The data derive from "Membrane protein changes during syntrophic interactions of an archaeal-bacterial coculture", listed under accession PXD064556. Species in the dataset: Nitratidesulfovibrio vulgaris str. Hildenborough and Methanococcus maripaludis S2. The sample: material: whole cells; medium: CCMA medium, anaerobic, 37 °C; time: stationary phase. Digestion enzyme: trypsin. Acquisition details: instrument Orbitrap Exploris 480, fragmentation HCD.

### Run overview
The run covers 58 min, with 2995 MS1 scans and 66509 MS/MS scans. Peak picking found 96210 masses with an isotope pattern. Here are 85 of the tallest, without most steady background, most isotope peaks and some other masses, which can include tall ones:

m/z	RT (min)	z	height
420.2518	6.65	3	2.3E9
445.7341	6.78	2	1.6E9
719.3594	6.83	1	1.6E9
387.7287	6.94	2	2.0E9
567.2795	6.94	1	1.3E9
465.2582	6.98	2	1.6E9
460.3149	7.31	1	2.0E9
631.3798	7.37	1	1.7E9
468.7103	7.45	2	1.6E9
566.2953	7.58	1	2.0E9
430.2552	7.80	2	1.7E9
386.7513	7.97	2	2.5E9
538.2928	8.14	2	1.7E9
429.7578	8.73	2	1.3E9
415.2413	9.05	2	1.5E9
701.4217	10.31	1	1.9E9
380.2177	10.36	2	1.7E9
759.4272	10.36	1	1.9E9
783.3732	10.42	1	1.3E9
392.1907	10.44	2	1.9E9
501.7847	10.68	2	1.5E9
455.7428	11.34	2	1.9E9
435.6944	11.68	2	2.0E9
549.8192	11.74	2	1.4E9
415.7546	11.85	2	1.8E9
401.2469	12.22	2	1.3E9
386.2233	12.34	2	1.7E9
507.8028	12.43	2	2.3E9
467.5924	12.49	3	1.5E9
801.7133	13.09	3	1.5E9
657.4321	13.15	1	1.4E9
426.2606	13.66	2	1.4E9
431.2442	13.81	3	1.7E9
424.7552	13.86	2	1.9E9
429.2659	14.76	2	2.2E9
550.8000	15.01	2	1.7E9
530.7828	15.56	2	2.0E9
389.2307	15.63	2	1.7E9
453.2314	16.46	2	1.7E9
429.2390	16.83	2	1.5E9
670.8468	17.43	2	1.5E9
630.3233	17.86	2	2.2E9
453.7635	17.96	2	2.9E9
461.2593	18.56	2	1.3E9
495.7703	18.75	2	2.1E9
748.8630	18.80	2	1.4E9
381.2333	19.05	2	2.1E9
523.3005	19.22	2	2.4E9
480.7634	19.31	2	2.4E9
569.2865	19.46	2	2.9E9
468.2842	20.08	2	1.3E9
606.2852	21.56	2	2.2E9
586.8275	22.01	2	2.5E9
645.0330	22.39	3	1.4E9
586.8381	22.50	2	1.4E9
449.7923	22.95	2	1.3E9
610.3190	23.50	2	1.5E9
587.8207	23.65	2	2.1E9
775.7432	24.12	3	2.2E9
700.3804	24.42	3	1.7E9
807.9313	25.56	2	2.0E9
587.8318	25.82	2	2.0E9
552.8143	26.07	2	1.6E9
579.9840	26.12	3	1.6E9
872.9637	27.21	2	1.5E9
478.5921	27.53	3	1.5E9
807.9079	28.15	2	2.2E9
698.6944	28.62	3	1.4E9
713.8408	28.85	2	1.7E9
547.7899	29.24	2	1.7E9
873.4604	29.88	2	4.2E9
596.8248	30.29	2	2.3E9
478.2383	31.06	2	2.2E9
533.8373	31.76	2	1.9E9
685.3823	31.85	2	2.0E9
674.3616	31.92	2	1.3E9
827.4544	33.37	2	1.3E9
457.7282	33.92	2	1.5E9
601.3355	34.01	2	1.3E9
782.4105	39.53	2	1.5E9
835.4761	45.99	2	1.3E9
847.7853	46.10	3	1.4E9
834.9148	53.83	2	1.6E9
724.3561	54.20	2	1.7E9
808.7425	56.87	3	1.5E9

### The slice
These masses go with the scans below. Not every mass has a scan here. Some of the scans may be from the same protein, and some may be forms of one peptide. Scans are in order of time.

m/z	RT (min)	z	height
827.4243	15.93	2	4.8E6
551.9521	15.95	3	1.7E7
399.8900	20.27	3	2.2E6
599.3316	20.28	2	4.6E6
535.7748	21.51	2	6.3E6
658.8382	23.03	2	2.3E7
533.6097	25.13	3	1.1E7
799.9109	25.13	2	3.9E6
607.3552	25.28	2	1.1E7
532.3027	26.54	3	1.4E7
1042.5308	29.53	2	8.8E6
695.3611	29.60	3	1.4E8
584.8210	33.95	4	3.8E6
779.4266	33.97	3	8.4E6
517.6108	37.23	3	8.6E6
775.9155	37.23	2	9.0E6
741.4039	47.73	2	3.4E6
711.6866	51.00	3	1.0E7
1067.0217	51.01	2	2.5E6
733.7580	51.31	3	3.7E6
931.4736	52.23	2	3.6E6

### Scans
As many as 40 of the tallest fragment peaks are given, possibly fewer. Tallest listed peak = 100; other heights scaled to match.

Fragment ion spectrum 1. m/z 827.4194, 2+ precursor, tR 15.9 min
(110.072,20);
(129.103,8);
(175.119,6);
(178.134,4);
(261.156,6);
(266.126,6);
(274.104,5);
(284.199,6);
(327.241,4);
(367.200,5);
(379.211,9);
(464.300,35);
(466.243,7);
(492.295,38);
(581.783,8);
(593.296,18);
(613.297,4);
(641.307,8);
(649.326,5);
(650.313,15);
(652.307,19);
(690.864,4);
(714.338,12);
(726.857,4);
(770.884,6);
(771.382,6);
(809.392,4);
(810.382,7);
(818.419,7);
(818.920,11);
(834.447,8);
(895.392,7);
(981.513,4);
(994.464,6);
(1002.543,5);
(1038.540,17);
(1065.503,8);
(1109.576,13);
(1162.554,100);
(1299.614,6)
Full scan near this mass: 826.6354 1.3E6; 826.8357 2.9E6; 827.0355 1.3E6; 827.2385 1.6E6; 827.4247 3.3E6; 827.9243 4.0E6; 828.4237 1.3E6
Proposed peptide: ILGAHPAVQDGEAGYR
P(correct): 0.90
From: 1,4-alpha-glucan branching enzyme GlgB (glgB, Q729V5, Nitratidesulfovibrio vulgaris)
What each peak is:
(110.072,20) <H immonium>;
(129.103,8) <none>;
(175.119,6) <y1>;
(178.134,4) <none>;
(261.156,6) <none>;
(266.126,6) <internal-GAH>;
(274.104,5) <none>;
(284.199,6) <b3>;
(327.241,4) <none>;
(367.200,5) <none>;
(379.211,9) <internal-LGAH>;
(464.300,35) <a5>;
(466.243,7) <y4>;
(492.295,38) <b5>;
(581.783,8) <y11 2+>;
(593.296,18) <none>;
(613.297,4) <none>;
(641.307,8) <y12-H2O 2+>;
(649.326,5) <none>;
(650.313,15) <y12 2+>;
(652.307,19) <y6>;
(690.864,4) <none>;
(714.338,12) <y14 2+>;
(726.857,4) <none>;
(770.884,6) <y15 2+>;
(771.382,6) <y15 2+ iso1>;
(809.392,4) <none>;
(810.382,7) <none>;
(818.419,7) <precursor-H2O 2+>;
(818.920,11) <precursor-H2O 2+ iso1>;
(834.447,8) <none>;
(895.392,7) <y8>;
(981.513,4) <none>;
(994.464,6) <y9>;
(1002.543,5) <b10>;
(1038.540,17) <none>;
(1065.503,8) <y10>;
(1109.576,13) <none>;
(1162.554,100) <y11>;
(1299.614,6) <y12>

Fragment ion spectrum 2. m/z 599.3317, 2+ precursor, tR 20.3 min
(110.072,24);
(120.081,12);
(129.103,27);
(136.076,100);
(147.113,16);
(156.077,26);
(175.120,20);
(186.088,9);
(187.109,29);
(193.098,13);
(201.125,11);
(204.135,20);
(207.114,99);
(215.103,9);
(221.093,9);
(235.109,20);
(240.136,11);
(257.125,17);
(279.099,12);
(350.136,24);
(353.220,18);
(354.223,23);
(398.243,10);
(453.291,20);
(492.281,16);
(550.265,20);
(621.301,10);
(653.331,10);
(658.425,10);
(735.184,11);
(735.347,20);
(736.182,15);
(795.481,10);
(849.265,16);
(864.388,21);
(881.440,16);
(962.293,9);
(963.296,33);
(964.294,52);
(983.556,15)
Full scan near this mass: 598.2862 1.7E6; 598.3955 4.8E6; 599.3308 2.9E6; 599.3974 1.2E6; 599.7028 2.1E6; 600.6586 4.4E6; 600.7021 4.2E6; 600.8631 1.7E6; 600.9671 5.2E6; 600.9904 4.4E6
Proposed peptide: DVSTHLVEIGK
P(correct): 0.99
From: Arginine N-succinyltransferase, beta subunit, putative (DVU_1592, Q72BP2, Nitratidesulfovibrio vulgaris)
What each peak is:
(110.072,24) <H immonium>;
(120.081,12) <none>;
(129.103,27) <y1-H2O>;
(136.076,100) <none>;
(147.113,16) <y1>;
(156.077,26) <none>;
(175.120,20) <none>;
(186.088,9) <none>;
(187.109,29) <a2>;
(193.098,13) <none>;
(201.125,11) <none>;
(204.135,20) <y2>;
(207.114,99) <none>;
(215.103,9) <b2>;
(221.093,9) <none>;
(235.109,20) <none>;
(240.136,11) <none>;
(257.125,17) <none>;
(279.099,12) <none>;
(350.136,24) <none>;
(353.220,18) <none>;
(354.223,23) <none>;
(398.243,10) <y7 2+>;
(453.291,20) <none>;
(492.281,16) <y9 2+>;
(550.265,20) <none>;
(621.301,10) <none>;
(653.331,10) <b6>;
(658.425,10) <none>;
(735.184,11) <none>;
(735.347,20) <none>;
(736.182,15) <none>;
(795.481,10) <y7>;
(849.265,16) <none>;
(864.388,21) <none>;
(881.440,16) <b8>;
(962.293,9) <none>;
(963.296,33) <none>;
(964.294,52) <none>;
(983.556,15) <y9>

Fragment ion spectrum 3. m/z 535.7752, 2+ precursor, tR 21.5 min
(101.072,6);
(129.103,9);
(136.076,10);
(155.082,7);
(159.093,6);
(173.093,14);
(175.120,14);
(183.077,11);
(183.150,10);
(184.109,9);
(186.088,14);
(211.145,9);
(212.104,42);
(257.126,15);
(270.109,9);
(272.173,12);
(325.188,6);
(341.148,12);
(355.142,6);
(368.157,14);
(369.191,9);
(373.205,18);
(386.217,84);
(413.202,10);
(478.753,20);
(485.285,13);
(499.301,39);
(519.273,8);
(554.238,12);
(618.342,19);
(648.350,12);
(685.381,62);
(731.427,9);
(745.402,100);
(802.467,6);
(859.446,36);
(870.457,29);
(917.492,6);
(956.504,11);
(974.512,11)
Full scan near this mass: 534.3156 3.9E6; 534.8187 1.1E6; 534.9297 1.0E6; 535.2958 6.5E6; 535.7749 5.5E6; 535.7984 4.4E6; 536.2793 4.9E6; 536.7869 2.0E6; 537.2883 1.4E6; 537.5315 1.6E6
Proposed peptide: EAGQWLPNR
P(correct): 0.99
From: 1,4-alpha-glucan branching enzyme GlgB (glgB, Q729V5, Nitratidesulfovibrio vulgaris)
What each peak is:
(101.072,6) <Q immonium>;
(129.103,9) <none>;
(136.076,10) <none>;
(155.082,7) <none>;
(159.093,6) <W immonium>;
(173.093,14) <a2>;
(175.120,14) <y1>;
(183.077,11) <b2-H2O>;
(183.150,10) <none>;
(184.109,9) <none>;
(186.088,14) <none>;
(211.145,9) <none>;
(212.104,42) <none>;
(257.126,15) <internal-AGQ>;
(270.109,9) <none>;
(272.173,12) <none>;
(325.188,6) <none>;
(341.148,12) <none>;
(355.142,6) <none>;
(368.157,14) <b4-H2O>;
(369.191,9) <y3-NH3>;
(373.205,18) <none>;
(386.217,84) <y3>;
(413.202,10) <none>;
(478.753,20) <none>;
(485.285,13) <none>;
(499.301,39) <y4>;
(519.273,8) <none>;
(554.238,12) <b5-H2O>;
(618.342,19) <none>;
(648.350,12) <none>;
(685.381,62) <y5>;
(731.427,9) <none>;
(745.402,100) <none>;
(802.467,6) <none>;
(859.446,36) <none>;
(870.457,29) <y7>;
(917.492,6) <none>;
(956.504,11) <none>;
(974.512,11) <none>
Further peaks fit a co-eluting peptide: LPNPYNVPR [z=2] - b2 211.15, y2 272.17, b3 325.19, y4 485.29, y5 648.35, y6 745.40, y7 859.45, y8 956.50

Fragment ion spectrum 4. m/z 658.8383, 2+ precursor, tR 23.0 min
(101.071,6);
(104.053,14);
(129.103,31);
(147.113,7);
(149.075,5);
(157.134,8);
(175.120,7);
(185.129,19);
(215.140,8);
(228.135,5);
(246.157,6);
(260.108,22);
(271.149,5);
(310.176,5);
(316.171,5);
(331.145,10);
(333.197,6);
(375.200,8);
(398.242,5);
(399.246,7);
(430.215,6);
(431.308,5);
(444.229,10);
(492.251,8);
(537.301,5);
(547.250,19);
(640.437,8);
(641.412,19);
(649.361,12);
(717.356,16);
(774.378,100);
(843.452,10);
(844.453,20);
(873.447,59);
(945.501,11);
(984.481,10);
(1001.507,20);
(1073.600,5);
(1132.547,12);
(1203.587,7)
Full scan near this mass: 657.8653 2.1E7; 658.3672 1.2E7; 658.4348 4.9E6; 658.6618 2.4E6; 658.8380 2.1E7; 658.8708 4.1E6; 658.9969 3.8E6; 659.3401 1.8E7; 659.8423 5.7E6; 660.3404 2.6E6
Proposed peptide: IAMQVGGIGDEAR
P(correct): 0.99
From: Arginine N-succinyltransferase, beta subunit, putative (DVU_1592, Q72BP2, Nitratidesulfovibrio vulgaris)
What each peak is:
(101.071,6) <Q immonium>;
(104.053,14) <M immonium>;
(129.103,31) <none>;
(147.113,7) <none>;
(149.075,5) <none>;
(157.134,8) <a2>;
(175.120,7) <y1>;
(185.129,19) <b2>;
(215.140,8) <none>;
(228.135,5) <internal-QV>;
(246.157,6) <y2>;
(260.108,22) <internal-MQ>;
(271.149,5) <none>;
(310.176,5) <none>;
(316.171,5) <b3>;
(331.145,10) <internal-AMQ>;
(333.197,6) <none>;
(375.200,8) <y3>;
(398.242,5) <none>;
(399.246,7) <none>;
(430.215,6) <internal-AMQV>;
(431.308,5) <none>;
(444.229,10) <b4>;
(492.251,8) <y10-H2O 2+>;
(537.301,5) <none>;
(547.250,19) <y5>;
(640.437,8) <none>;
(641.412,19) <none>;
(649.361,12) <none>;
(717.356,16) <y7>;
(774.378,100) <y8>;
(843.452,10) <none>;
(844.453,20) <none>;
(873.447,59) <y9>;
(945.501,11) <none>;
(984.481,10) <y10-NH3>;
(1001.507,20) <y10>;
(1073.600,5) <none>;
(1132.547,12) <y11>;
(1203.587,7) <y12>

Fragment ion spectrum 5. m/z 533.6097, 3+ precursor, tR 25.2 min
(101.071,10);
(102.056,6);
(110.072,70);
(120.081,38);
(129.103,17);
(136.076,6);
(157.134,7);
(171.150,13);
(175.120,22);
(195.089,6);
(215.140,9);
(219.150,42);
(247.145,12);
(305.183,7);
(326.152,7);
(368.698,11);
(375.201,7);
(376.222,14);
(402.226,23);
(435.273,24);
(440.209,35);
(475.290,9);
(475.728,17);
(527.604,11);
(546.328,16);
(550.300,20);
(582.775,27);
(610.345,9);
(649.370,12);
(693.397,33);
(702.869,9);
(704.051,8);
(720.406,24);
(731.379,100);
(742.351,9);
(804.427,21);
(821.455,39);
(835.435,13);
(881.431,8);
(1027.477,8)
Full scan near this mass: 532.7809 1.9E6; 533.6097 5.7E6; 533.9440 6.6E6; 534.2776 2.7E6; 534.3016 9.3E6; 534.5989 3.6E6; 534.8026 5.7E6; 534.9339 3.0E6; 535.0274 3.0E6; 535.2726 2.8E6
Proposed peptide: HGGRENLDAVDFLR
P(correct): 0.99
From: 1,4-alpha-glucan branching enzyme GlgB (glgB, Q729V5, Nitratidesulfovibrio vulgaris)
What each peak is:
(101.071,10) <none>;
(102.056,6) <E immonium>;
(110.072,70) <H immonium>;
(120.081,38) <F immonium>;
(129.103,17) <none>;
(136.076,6) <none>;
(157.134,7) <none>;
(171.150,13) <none>;
(175.120,22) <y1>;
(195.089,6) <b2>;
(215.140,9) <none>;
(219.150,42) <none>;
(247.145,12) <none>;
(305.183,7) <none>;
(326.152,7) <b6 2+>;
(368.698,11) <none>;
(375.201,7) <none>;
(376.222,14) <none>;
(402.226,23) <none>;
(435.273,24) <y3>;
(440.209,35) <b8 2+>;
(475.290,9) <none>;
(475.728,17) <b9 2+>;
(527.604,11) <precursor-H2O 3+>;
(546.328,16) <none>;
(550.300,20) <y4>;
(582.775,27) <b11 2+>;
(610.345,9) <none>;
(649.370,12) <y5>;
(693.397,33) <none>;
(702.869,9) <y12 2+>;
(704.051,8) <none>;
(720.406,24) <y6>;
(731.379,100) <y13 2+>;
(742.351,9) <none>;
(804.427,21) <none>;
(821.455,39) <none>;
(835.435,13) <y7>;
(881.431,8) <none>;
(1027.477,8) <none>
Further peaks fit a co-eluting peptide: FVQFAVATGK [z=2] - b2 247.15, y3 305.18, b3 375.20, y4 376.22, y5 475.29, y6 546.33, y7 693.40, y8 821.46

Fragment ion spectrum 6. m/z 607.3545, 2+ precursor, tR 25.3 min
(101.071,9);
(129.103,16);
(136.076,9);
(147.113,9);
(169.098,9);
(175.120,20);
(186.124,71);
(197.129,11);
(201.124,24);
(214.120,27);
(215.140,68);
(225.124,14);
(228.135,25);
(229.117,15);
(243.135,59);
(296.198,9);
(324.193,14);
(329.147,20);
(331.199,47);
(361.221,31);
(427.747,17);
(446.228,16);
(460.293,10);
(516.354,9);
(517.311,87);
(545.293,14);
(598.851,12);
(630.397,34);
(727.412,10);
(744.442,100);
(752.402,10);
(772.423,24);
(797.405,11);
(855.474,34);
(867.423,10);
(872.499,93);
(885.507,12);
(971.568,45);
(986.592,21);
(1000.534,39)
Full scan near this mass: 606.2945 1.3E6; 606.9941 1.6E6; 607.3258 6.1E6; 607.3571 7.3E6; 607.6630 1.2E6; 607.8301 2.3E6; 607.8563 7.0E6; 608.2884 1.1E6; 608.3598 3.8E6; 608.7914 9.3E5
Proposed peptide: ELVQNLGVSVR
P(correct): 0.99
From: Arginine N-succinyltransferase, beta subunit, putative (DVU_1592, Q72BP2, Nitratidesulfovibrio vulgaris)
What each peak is:
(101.071,9) <Q immonium>;
(129.103,16) <none>;
(136.076,9) <none>;
(147.113,9) <none>;
(169.098,9) <none>;
(175.120,20) <y1>;
(186.124,71) <none>;
(197.129,11) <none>;
(201.124,24) <none>;
(214.120,27) <none>;
(215.140,68) <a2>;
(225.124,14) <b2-H2O>;
(228.135,25) <internal-VQ>;
(229.117,15) <none>;
(243.135,59) <b2>;
(296.198,9) <none>;
(324.193,14) <b3-H2O>;
(329.147,20) <none>;
(331.199,47) <none>;
(361.221,31) <y3>;
(427.747,17) <y8-H2O 2+>;
(446.228,16) <none>;
(460.293,10) <y4>;
(516.354,9) <none>;
(517.311,87) <y5>;
(545.293,14) <none>;
(598.851,12) <none>;
(630.397,34) <y6>;
(727.412,10) <y7-NH3>;
(744.442,100) <y7>;
(752.402,10) <none>;
(772.423,24) <none>;
(797.405,11) <none>;
(855.474,34) <y8-NH3>;
(867.423,10) <none>;
(872.499,93) <y8>;
(885.507,12) <none>;
(971.568,45) <y9>;
(986.592,21) <none>;
(1000.534,39) <none>

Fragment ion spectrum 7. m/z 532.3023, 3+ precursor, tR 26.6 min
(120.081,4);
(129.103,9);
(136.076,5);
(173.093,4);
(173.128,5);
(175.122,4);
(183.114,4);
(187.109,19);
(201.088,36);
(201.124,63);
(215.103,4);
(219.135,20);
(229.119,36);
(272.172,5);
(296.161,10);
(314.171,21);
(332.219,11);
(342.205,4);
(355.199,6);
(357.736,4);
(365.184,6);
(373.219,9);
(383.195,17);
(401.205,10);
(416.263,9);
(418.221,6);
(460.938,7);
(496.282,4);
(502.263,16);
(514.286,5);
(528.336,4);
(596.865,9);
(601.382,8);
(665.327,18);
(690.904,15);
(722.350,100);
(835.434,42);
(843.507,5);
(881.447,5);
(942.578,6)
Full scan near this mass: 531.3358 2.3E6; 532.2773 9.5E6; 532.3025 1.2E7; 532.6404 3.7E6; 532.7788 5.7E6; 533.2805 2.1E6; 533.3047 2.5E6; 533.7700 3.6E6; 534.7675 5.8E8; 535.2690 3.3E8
Compared with scan 2, the neutral mass is about 397.24 Da heavier. Shared peaks include that scan's b2 and b8. Moved by the same mass, divided by the ion's charge: scan 2's y2 to 601.38 (y6 here), y7 2+ to 596.87 (y11 2+ here), y9 2+ to 690.90 (y13 2+ here).
Proposed peptide: DVSTHLVEIGKGLAR
P(correct): 0.99
From: Arginine N-succinyltransferase, beta subunit, putative (DVU_1592, Q72BP2, Nitratidesulfovibrio vulgaris)
What each peak is:
(120.081,4) <none>;
(129.103,9) <none>;
(136.076,5) <none>;
(173.093,4) <none>;
(173.128,5) <none>;
(175.122,4) <y1>;
(183.114,4) <none>;
(187.109,19) <a2>;
(201.088,36) <none>;
(201.124,63) <none>;
(215.103,4) <b2>;
(219.135,20) <none>;
(229.119,36) <none>;
(272.172,5) <none>;
(296.161,10) <none>;
(314.171,21) <none>;
(332.219,11) <none>;
(342.205,4) <none>;
(355.199,6) <none>;
(357.736,4) <y7 2+>;
(365.184,6) <none>;
(373.219,9) <none>;
(383.195,17) <none>;
(401.205,10) <none>;
(416.263,9) <y4>;
(418.221,6) <none>;
(460.938,7) <y13 3+>;
(496.282,4) <none>;
(502.263,16) <none>;
(514.286,5) <none>;
(528.336,4) <y10 2+>;
(596.865,9) <y11 2+>;
(601.382,8) <y6>;
(665.327,18) <none>;
(690.904,15) <y13 2+>;
(722.350,100) <none>;
(835.434,42) <none>;
(843.507,5) <y8>;
(881.447,5) <b8>;
(942.578,6) <y9>
Further peaks fit a co-eluting peptide: DLLGYETPR [z=2] - b2 229.12, y2 272.17, b3 342.21, y3 373.22, y4 502.26, y5 665.33, y6 722.35, y7 835.43

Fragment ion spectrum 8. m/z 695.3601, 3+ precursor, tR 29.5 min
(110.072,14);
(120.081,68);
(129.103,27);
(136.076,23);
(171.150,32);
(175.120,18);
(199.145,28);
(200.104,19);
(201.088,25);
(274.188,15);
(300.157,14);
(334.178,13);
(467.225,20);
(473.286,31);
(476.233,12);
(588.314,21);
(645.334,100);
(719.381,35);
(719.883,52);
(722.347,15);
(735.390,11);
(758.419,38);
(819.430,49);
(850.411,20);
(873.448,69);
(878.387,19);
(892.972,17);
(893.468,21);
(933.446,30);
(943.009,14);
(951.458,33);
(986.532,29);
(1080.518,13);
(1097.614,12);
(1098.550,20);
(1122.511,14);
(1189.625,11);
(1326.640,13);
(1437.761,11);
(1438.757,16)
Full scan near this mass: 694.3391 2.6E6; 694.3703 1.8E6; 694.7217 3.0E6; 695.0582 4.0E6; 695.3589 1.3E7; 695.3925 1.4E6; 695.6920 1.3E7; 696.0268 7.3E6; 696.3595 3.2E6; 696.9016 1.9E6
Proposed peptide: VVHEQEQTFLDLGDAVQR
P(correct): 0.99
From: Arginine N-succinyltransferase, beta subunit, putative (DVU_1592, Q72BP2, Nitratidesulfovibrio vulgaris)
What each peak is:
(110.072,14) <H immonium>;
(120.081,68) <F immonium>;
(129.103,27) <none>;
(136.076,23) <none>;
(171.150,32) <a2>;
(175.120,18) <y1>;
(199.145,28) <b2>;
(200.104,19) <none>;
(201.088,25) <none>;
(274.188,15) <none>;
(300.157,14) <none>;
(334.178,13) <none>;
(467.225,20) <b8-H2O 2+>;
(473.286,31) <y4>;
(476.233,12) <b8 2+>;
(588.314,21) <y5>;
(645.334,100) <y6>;
(719.381,35) <none>;
(719.883,52) <none>;
(722.347,15) <b6>;
(735.390,11) <none>;
(758.419,38) <y7>;
(819.430,49) <none>;
(850.411,20) <b7>;
(873.448,69) <y8>;
(878.387,19) <none>;
(892.972,17) <none>;
(893.468,21) <none>;
(933.446,30) <b8-H2O>;
(943.009,14) <none>;
(951.458,33) <b8>;
(986.532,29) <y9>;
(1080.518,13) <b9-H2O>;
(1097.614,12) <none>;
(1098.550,20) <none>;
(1122.511,14) <none>;
(1189.625,11) <none>;
(1326.640,13) <b11>;
(1437.761,11) <none>;
(1438.757,16) <none>

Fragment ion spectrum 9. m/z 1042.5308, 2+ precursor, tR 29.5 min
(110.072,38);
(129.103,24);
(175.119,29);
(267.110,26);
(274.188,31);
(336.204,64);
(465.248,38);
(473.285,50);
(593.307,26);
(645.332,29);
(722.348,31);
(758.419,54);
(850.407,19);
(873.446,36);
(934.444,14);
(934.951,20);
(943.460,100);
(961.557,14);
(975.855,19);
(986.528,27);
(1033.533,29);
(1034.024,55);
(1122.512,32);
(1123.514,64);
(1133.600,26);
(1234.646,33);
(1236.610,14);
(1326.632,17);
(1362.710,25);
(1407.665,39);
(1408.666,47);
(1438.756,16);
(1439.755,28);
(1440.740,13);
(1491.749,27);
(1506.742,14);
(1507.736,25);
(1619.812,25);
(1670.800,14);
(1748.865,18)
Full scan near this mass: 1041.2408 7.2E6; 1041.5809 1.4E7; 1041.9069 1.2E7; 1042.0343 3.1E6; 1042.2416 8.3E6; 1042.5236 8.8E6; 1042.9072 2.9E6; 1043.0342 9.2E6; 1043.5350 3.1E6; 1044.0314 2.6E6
Same neutral mass as scan 8, at another charge and at about the same time. The peaks in common include that scan's b7, b11, y1, y4, y6, y7, y8 and y9.
Proposed peptide: VVHEQEQTFLDLGDAVQR
P(correct): 0.99
From: Arginine N-succinyltransferase, beta subunit, putative (DVU_1592, Q72BP2, Nitratidesulfovibrio vulgaris)
What each peak is:
(110.072,38) <H immonium>;
(129.103,24) <none>;
(175.119,29) <y1>;
(267.110,26) <internal-HE>;
(274.188,31) <none>;
(336.204,64) <b3>;
(465.248,38) <b4>;
(473.285,50) <y4>;
(593.307,26) <b5>;
(645.332,29) <y6>;
(722.348,31) <b6>;
(758.419,54) <y7>;
(850.407,19) <b7>;
(873.446,36) <y8>;
(934.444,14) <none>;
(934.951,20) <y16-NH3 2+>;
(943.460,100) <y16 2+>;
(961.557,14) <none>;
(975.855,19) <none>;
(986.528,27) <y9>;
(1033.533,29) <none>;
(1034.024,55) <precursor-NH3 2+>;
(1122.512,32) <none>;
(1123.514,64) <none>;
(1133.600,26) <y10>;
(1234.646,33) <y11>;
(1236.610,14) <none>;
(1326.632,17) <b11>;
(1362.710,25) <y12>;
(1407.665,39) <none>;
(1408.666,47) <none>;
(1438.756,16) <none>;
(1439.755,28) <none>;
(1440.740,13) <none>;
(1491.749,27) <y13>;
(1506.742,14) <none>;
(1507.736,25) <none>;
(1619.812,25) <y14>;
(1670.800,14) <none>;
(1748.865,18) <y15>

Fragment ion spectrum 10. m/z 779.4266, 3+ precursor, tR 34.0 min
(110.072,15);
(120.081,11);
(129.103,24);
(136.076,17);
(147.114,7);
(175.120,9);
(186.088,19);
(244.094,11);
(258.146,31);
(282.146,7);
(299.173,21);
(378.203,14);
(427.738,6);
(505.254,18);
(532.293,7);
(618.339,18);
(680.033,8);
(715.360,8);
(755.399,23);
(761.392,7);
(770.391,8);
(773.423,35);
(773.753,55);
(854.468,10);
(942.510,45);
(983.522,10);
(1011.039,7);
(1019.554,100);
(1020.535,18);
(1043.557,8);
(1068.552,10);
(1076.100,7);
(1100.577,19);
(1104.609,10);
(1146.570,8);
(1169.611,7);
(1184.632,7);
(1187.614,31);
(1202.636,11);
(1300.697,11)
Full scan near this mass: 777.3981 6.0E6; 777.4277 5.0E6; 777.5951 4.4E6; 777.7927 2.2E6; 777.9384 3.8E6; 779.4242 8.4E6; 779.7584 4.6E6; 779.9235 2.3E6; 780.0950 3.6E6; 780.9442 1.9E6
Proposed peptide: QGLPLERPVSIYEVHLGSWR
P(correct): 0.99
From: 1,4-alpha-glucan branching enzyme GlgB (glgB, Q729V5, Nitratidesulfovibrio vulgaris)
What each peak is:
(110.072,15) <H immonium>;
(120.081,11) <none>;
(129.103,24) <none>;
(136.076,17) <Y immonium>;
(147.114,7) <none>;
(175.120,9) <y1>;
(186.088,19) <b2>;
(244.094,11) <none>;
(258.146,31) <none>;
(282.146,7) <b3-NH3>;
(299.173,21) <b3>;
(378.203,14) <y6 2+>;
(427.738,6) <y7 2+>;
(505.254,18) <y4>;
(532.293,7) <none>;
(618.339,18) <y5>;
(680.033,8) <none>;
(715.360,8) <none>;
(755.399,23) <y6>;
(761.392,7) <none>;
(770.391,8) <none>;
(773.423,35) <precursor-H2O 3+>;
(773.753,55) <precursor-NH3 3+>;
(854.468,10) <y7>;
(942.510,45) <none>;
(983.522,10) <none>;
(1011.039,7) <y17-NH3 2+>;
(1019.554,100) <y17 2+>;
(1020.535,18) <none>;
(1043.557,8) <none>;
(1068.552,10) <none>;
(1076.100,7) <y18 2+>;
(1100.577,19) <none>;
(1104.609,10) <y19 2+>;
(1146.570,8) <y9>;
(1169.611,7) <none>;
(1184.632,7) <none>;
(1187.614,31) <none>;
(1202.636,11) <none>;
(1300.697,11) <none>
Further peaks fit a co-eluting peptide: TGVLSGTPLAEAWQK [z=2] - y1 147.11, b3 258.15, y4 532.29, y8 942.51, y9 1043.56, y10 1100.58, y11 1187.61, y12 1300.70

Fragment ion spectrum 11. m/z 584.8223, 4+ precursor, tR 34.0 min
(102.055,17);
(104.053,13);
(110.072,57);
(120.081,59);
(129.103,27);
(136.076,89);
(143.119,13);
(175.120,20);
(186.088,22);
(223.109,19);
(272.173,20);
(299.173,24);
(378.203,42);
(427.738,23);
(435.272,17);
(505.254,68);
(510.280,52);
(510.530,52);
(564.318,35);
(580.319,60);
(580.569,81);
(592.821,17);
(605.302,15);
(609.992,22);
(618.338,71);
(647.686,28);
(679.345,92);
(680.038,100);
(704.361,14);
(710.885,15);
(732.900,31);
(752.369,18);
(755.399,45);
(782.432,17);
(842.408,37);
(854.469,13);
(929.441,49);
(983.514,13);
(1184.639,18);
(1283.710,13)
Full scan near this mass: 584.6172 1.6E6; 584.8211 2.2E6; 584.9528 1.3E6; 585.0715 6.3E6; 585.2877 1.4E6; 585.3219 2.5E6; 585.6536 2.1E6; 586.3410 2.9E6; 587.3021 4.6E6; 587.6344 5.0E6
Same neutral mass as scan 10, in a different charge state and at about the same time. Shared peaks include scan 10's b3, y1, y4, y5, y6, y6 2+, y7 and y7 2+.
Proposed peptide: QGLPLERPVSIYEVHLGSWR
P(correct): 0.99
From: 1,4-alpha-glucan branching enzyme GlgB (glgB, Q729V5, Nitratidesulfovibrio vulgaris)
What each peak is:
(102.055,17) <E immonium>;
(104.053,13) <none>;
(110.072,57) <H immonium>;
(120.081,59) <none>;
(129.103,27) <none>;
(136.076,89) <Y immonium>;
(143.119,13) <none>;
(175.120,20) <y1>;
(186.088,22) <b2>;
(223.109,19) <none>;
(272.173,20) <none>;
(299.173,24) <b3>;
(378.203,42) <y6 2+>;
(427.738,23) <y7 2+>;
(435.272,17) <none>;
(505.254,68) <y4>;
(510.280,52) <y17 4+>;
(510.530,52) <y17 4+ iso1>;
(564.318,35) <none>;
(580.319,60) <precursor-H2O 4+>;
(580.569,81) <precursor-NH3 4+>;
(592.821,17) <none>;
(605.302,15) <none>;
(609.992,22) <y15 3+>;
(618.338,71) <y5>;
(647.686,28) <y16 3+>;
(679.345,92) <none>;
(680.038,100) <y17 3+>;
(704.361,14) <none>;
(710.885,15) <none>;
(732.900,31) <b13-H2O 2+>;
(752.369,18) <none>;
(755.399,45) <y6>;
(782.432,17) <b14-H2O 2+>;
(842.408,37) <none>;
(854.469,13) <y7>;
(929.441,49) <none>;
(983.514,13) <y8>;
(1184.639,18) <none>;
(1283.710,13) <none>

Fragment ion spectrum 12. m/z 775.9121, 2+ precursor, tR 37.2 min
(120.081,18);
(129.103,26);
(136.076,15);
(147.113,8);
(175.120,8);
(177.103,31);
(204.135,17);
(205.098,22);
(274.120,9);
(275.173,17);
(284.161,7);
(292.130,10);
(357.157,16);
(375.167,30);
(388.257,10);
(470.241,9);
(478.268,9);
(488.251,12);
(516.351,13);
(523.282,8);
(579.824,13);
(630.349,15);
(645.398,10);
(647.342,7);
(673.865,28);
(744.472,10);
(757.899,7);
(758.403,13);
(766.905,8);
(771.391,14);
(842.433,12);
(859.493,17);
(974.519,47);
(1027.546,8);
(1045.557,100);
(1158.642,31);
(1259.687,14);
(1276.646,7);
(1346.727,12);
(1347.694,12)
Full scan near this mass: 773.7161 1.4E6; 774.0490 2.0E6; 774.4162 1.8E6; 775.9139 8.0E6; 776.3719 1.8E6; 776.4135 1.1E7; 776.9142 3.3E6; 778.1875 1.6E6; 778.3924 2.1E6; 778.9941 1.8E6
Proposed peptide: GFSTLADDVEKLAGK
P(correct): 0.99
From: Arginine N-succinyltransferase, beta subunit, putative (DVU_1592, Q72BP2, Nitratidesulfovibrio vulgaris)
What each peak is:
(120.081,18) <F immonium>;
(129.103,26) <y1-H2O>;
(136.076,15) <none>;
(147.113,8) <y1>;
(175.120,8) <none>;
(177.103,31) <a2>;
(204.135,17) <y2>;
(205.098,22) <b2>;
(274.120,9) <b3-H2O>;
(275.173,17) <y3>;
(284.161,7) <none>;
(292.130,10) <b3>;
(357.157,16) <none>;
(375.167,30) <b4-H2O>;
(388.257,10) <y4>;
(470.241,9) <none>;
(478.268,9) <none>;
(488.251,12) <b5-H2O>;
(516.351,13) <y5>;
(523.282,8) <y10 2+>;
(579.824,13) <y11 2+>;
(630.349,15) <y12 2+>;
(645.398,10) <y6>;
(647.342,7) <none>;
(673.865,28) <y13 2+>;
(744.472,10) <y7>;
(757.899,7) <none>;
(758.403,13) <none>;
(766.905,8) <precursor-H2O 2+>;
(771.391,14) <none>;
(842.433,12) <none>;
(859.493,17) <y8>;
(974.519,47) <y9>;
(1027.546,8) <y10-H2O>;
(1045.557,100) <y10>;
(1158.642,31) <y11>;
(1259.687,14) <y12>;
(1276.646,7) <b12>;
(1346.727,12) <y13>;
(1347.694,12) <b13>

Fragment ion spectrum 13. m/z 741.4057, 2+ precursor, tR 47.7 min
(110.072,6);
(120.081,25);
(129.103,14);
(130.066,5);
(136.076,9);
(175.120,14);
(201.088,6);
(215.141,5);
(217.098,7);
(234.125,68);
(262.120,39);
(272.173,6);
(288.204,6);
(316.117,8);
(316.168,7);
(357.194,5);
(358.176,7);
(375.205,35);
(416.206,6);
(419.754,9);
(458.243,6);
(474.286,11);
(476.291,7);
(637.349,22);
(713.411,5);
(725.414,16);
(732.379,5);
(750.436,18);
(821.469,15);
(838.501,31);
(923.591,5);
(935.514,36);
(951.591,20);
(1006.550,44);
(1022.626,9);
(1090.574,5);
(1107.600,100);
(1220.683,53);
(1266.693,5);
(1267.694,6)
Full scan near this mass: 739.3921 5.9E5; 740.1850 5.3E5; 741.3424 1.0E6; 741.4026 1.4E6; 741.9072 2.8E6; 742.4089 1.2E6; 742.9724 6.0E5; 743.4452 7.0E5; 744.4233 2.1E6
Proposed peptide: NFLTANALYWLR
P(correct): 0.99
From: 1,4-alpha-glucan branching enzyme GlgB (glgB, Q729V5, Nitratidesulfovibrio vulgaris)
What each peak is:
(110.072,6) <none>;
(120.081,25) <F immonium>;
(129.103,14) <none>;
(130.066,5) <none>;
(136.076,9) <Y immonium>;
(175.120,14) <y1>;
(201.088,6) <none>;
(215.141,5) <internal-LT>;
(217.098,7) <none>;
(234.125,68) <a2>;
(262.120,39) <b2>;
(272.173,6) <none>;
(288.204,6) <y2>;
(316.117,8) <none>;
(316.168,7) <none>;
(357.194,5) <b3-H2O>;
(358.176,7) <b3-NH3>;
(375.205,35) <b3>;
(416.206,6) <none>;
(419.754,9) <none>;
(458.243,6) <b4-H2O>;
(474.286,11) <y3>;
(476.291,7) <none>;
(637.349,22) <y4>;
(713.411,5) <none>;
(725.414,16) <none>;
(732.379,5) <none>;
(750.436,18) <y5>;
(821.469,15) <y6>;
(838.501,31) <none>;
(923.591,5) <none>;
(935.514,36) <y7>;
(951.591,20) <none>;
(1006.550,44) <y8>;
(1022.626,9) <none>;
(1090.574,5) <y9-NH3>;
(1107.600,100) <y9>;
(1220.683,53) <y10>;
(1266.693,5) <none>;
(1267.694,6) <none>

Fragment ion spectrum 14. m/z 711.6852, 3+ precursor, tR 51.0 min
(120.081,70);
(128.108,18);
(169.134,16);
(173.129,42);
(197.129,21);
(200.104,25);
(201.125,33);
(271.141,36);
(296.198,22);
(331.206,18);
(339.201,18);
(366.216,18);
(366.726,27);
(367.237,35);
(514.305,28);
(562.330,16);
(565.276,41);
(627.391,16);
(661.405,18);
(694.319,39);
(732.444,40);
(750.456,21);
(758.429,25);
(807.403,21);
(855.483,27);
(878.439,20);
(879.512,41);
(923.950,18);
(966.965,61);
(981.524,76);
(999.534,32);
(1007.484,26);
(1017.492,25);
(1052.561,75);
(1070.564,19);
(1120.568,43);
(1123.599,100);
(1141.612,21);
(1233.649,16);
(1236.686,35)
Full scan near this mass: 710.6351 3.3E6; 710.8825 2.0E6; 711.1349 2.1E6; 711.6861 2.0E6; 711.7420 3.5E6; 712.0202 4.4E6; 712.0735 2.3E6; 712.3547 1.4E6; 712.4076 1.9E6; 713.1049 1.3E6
Proposed peptide: VTSGEAMSHILEALEGEFGR
P(correct): 0.90
From: Arginine N-succinyltransferase, beta subunit, putative (DVU_1592, Q72BP2, Nitratidesulfovibrio vulgaris)
What each peak is:
(120.081,70) <F immonium>;
(128.108,18) <none>;
(169.134,16) <none>;
(173.129,42) <a2>;
(197.129,21) <none>;
(200.104,25) <none>;
(201.125,33) <b2>;
(271.141,36) <none>;
(296.198,22) <none>;
(331.206,18) <none>;
(339.201,18) <none>;
(366.216,18) <none>;
(366.726,27) <none>;
(367.237,35) <none>;
(514.305,28) <none>;
(562.330,16) <none>;
(565.276,41) <y5>;
(627.391,16) <none>;
(661.405,18) <none>;
(694.319,39) <y6>;
(732.444,40) <none>;
(750.456,21) <none>;
(758.429,25) <none>;
(807.403,21) <y7>;
(855.483,27) <none>;
(878.439,20) <y8>;
(879.512,41) <none>;
(923.950,18) <none>;
(966.965,61) <y18 2+>;
(981.524,76) <none>;
(999.534,32) <none>;
(1007.484,26) <y9>;
(1017.492,25) <y19 2+>;
(1052.561,75) <none>;
(1070.564,19) <none>;
(1120.568,43) <y10>;
(1123.599,100) <none>;
(1141.612,21) <none>;
(1233.649,16) <y11>;
(1236.686,35) <none>

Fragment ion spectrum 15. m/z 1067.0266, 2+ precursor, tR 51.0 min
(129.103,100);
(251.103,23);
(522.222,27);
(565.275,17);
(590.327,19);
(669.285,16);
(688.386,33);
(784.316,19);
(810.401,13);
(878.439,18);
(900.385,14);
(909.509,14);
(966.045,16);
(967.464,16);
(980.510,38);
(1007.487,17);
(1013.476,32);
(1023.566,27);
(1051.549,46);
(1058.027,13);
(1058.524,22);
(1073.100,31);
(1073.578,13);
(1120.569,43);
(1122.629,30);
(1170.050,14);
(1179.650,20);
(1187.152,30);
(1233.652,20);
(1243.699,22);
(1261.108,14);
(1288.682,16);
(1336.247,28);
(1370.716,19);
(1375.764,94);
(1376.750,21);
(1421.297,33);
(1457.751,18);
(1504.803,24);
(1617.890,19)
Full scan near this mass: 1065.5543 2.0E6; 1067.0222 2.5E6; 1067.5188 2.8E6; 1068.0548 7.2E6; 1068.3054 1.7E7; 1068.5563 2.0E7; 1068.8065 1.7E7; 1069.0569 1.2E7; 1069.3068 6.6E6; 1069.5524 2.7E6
Same neutral mass as scan 14, in a different charge state and at about the same time. Recurring here: scan 14's y5, y8, y9, y10 and y11.
Proposed peptide: VTSGEAMSHILEALEGEFGR
P(correct): 0.90
From: Arginine N-succinyltransferase, beta subunit, putative (DVU_1592, Q72BP2, Nitratidesulfovibrio vulgaris)
What each peak is:
(129.103,100) <none>;
(251.103,23) <none>;
(522.222,27) <none>;
(565.275,17) <y5>;
(590.327,19) <none>;
(669.285,16) <none>;
(688.386,33) <none>;
(784.316,19) <none>;
(810.401,13) <none>;
(878.439,18) <y8>;
(900.385,14) <b9>;
(909.509,14) <none>;
(966.045,16) <none>;
(967.464,16) <none>;
(980.510,38) <none>;
(1007.487,17) <y9>;
(1013.476,32) <b10>;
(1023.566,27) <none>;
(1051.549,46) <none>;
(1058.027,13) <none>;
(1058.524,22) <none>;
(1073.100,31) <none>;
(1073.578,13) <none>;
(1120.569,43) <y10>;
(1122.629,30) <none>;
(1170.050,14) <none>;
(1179.650,20) <none>;
(1187.152,30) <none>;
(1233.652,20) <y11>;
(1243.699,22) <none>;
(1261.108,14) <none>;
(1288.682,16) <none>;
(1336.247,28) <none>;
(1370.716,19) <y12>;
(1375.764,94) <none>;
(1376.750,21) <none>;
(1421.297,33) <none>;
(1457.751,18) <y13>;
(1504.803,24) <none>;
(1617.890,19) <none>

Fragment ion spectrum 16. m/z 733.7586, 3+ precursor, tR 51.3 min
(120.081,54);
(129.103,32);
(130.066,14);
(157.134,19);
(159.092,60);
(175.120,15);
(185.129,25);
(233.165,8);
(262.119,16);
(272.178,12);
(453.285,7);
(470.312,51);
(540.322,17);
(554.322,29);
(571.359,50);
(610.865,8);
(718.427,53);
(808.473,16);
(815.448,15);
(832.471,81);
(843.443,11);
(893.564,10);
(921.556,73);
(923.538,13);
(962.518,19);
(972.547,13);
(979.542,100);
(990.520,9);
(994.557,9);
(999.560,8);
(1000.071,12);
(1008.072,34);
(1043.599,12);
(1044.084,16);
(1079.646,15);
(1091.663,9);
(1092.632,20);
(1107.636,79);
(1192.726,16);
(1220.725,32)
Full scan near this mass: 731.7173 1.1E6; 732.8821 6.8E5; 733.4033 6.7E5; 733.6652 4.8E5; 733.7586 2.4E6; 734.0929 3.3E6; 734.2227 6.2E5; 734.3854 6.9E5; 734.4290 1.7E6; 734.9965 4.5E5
Proposed peptide: LAAGERPLLWIFNFTPVVR
P(correct): 0.99
From: 1,4-alpha-glucan branching enzyme GlgB (glgB, Q729V5, Nitratidesulfovibrio vulgaris)
What each peak is:
(120.081,54) <F immonium>;
(129.103,32) <none>;
(130.066,14) <none>;
(157.134,19) <a2>;
(159.092,60) <W immonium>;
(175.120,15) <y1>;
(185.129,25) <b2>;
(233.165,8) <none>;
(262.119,16) <internal-FN>;
(272.178,12) <none>;
(453.285,7) <y4-NH3>;
(470.312,51) <y4>;
(540.322,17) <none>;
(554.322,29) <b10 2+>;
(571.359,50) <y5>;
(610.865,8) <b11 2+>;
(718.427,53) <y6>;
(808.473,16) <b8>;
(815.448,15) <y7-NH3>;
(832.471,81) <y7>;
(843.443,11) <none>;
(893.564,10) <a9>;
(921.556,73) <b9>;
(923.538,13) <none>;
(962.518,19) <y8-NH3>;
(972.547,13) <y16 2+>;
(979.542,100) <y8>;
(990.520,9) <none>;
(994.557,9) <none>;
(999.560,8) <y17-NH3 2+>;
(1000.071,12) <none>;
(1008.072,34) <y17 2+>;
(1043.599,12) <y18 2+>;
(1044.084,16) <none>;
(1079.646,15) <a10>;
(1091.663,9) <none>;
(1092.632,20) <y9>;
(1107.636,79) <b10>;
(1192.726,16) <a11>;
(1220.725,32) <b11>

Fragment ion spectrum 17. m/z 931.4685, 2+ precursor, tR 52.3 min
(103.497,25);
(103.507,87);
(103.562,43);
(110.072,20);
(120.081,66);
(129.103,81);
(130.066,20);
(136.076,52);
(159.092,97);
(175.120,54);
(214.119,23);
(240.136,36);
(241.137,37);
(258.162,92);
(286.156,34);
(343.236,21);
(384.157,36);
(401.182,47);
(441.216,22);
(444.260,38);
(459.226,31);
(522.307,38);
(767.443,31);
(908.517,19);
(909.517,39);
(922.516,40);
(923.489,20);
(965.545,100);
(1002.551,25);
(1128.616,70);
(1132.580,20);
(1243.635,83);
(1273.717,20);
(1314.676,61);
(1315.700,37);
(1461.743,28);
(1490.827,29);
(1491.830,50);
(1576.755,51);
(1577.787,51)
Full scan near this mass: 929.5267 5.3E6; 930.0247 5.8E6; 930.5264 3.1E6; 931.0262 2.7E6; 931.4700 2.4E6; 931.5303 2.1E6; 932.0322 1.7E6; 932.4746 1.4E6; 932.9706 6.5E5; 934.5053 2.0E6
Proposed peptide: WVDFADYGSSVISFLR
P(correct): 0.99
From: 1,4-alpha-glucan branching enzyme GlgB (glgB, Q729V5, Nitratidesulfovibrio vulgaris)
What each peak is:
(103.497,25) <none>;
(103.507,87) <none>;
(103.562,43) <none>;
(110.072,20) <none>;
(120.081,66) <F immonium>;
(129.103,81) <none>;
(130.066,20) <none>;
(136.076,52) <Y immonium>;
(159.092,97) <W immonium>;
(175.120,54) <y1>;
(214.119,23) <none>;
(240.136,36) <none>;
(241.137,37) <none>;
(258.162,92) <a2>;
(286.156,34) <b2>;
(343.236,21) <none>;
(384.157,36) <none>;
(401.182,47) <b3>;
(441.216,22) <none>;
(444.260,38) <none>;
(459.226,31) <none>;
(522.307,38) <y4>;
(767.443,31) <none>;
(908.517,19) <y8>;
(909.517,39) <none>;
(922.516,40) <none>;
(923.489,20) <none>;
(965.545,100) <y9>;
(1002.551,25) <none>;
(1128.616,70) <y10>;
(1132.580,20) <none>;
(1243.635,83) <y11>;
(1273.717,20) <none>;
(1314.676,61) <y12>;
(1315.700,37) <none>;
(1461.743,28) <y13>;
(1490.827,29) <none>;
(1491.830,50) <none>;
(1576.755,51) <y14>;
(1577.787,51) <none>

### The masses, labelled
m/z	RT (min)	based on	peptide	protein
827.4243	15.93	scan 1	ILGAHPAVQDGEAGYR	glgB
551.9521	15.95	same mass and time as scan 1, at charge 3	ILGAHPAVQDGEAGYR	glgB
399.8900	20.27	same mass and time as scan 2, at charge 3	DVSTHLVEIGK	Arginine N-succinyltransferase, beta subunit, putative (Q72BP2)
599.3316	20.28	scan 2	DVSTHLVEIGK	Arginine N-succinyltransferase, beta subunit, putative (Q72BP2)
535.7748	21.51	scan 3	EAGQWLPNR	glgB
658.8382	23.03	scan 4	IAMQVGGIGDEAR	Arginine N-succinyltransferase, beta subunit, putative (Q72BP2)
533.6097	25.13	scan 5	HGGRENLDAVDFLR	glgB
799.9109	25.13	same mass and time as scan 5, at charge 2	HGGRENLDAVDFLR	glgB
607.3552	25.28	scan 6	ELVQNLGVSVR	Arginine N-succinyltransferase, beta subunit, putative (Q72BP2)
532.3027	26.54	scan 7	DVSTHLVEIGKGLAR	Arginine N-succinyltransferase, beta subunit, putative (Q72BP2)
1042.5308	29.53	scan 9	VVHEQEQTFLDLGDAVQR	Arginine N-succinyltransferase, beta subunit, putative (Q72BP2)
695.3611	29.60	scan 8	VVHEQEQTFLDLGDAVQR	Arginine N-succinyltransferase, beta subunit, putative (Q72BP2)
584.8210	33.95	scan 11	QGLPLERPVSIYEVHLGSWR	glgB
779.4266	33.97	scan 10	QGLPLERPVSIYEVHLGSWR	glgB
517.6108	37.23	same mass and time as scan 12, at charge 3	GFSTLADDVEKLAGK	Arginine N-succinyltransferase, beta subunit, putative (Q72BP2)
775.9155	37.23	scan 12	GFSTLADDVEKLAGK	Arginine N-succinyltransferase, beta subunit, putative (Q72BP2)
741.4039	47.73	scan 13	NFLTANALYWLR	glgB
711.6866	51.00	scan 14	VTSGEAMSHILEALEGEFGR	Arginine N-succinyltransferase, beta subunit, putative (Q72BP2)
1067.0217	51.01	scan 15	VTSGEAMSHILEALEGEFGR	Arginine N-succinyltransferase, beta subunit, putative (Q72BP2)
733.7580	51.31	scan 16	LAAGERPLLWIFNFTPVVR	glgB
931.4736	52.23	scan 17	WVDFADYGSSVISFLR	glgB

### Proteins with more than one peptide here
- Scans 1, 3, 5, 10, 11, 13, 16 and 17: 7 peptides of 1,4-alpha-glucan branching enzyme GlgB (glgB, Q729V5, Nitratidesulfovibrio vulgaris). These scans cover residues 30-45, 146-165, 296-307, 330-352 and 538-572 of its 640 residues.
- Scans 2, 4, 6, 7, 8, 9, 12, 14 and 15: 7 peptides of Arginine N-succinyltransferase, beta subunit, putative (DVU_1592, Q72BP2, Nitratidesulfovibrio vulgaris). These scans cover residues 10-55, 60-79, 101-111 and 140-154 of its 580 residues.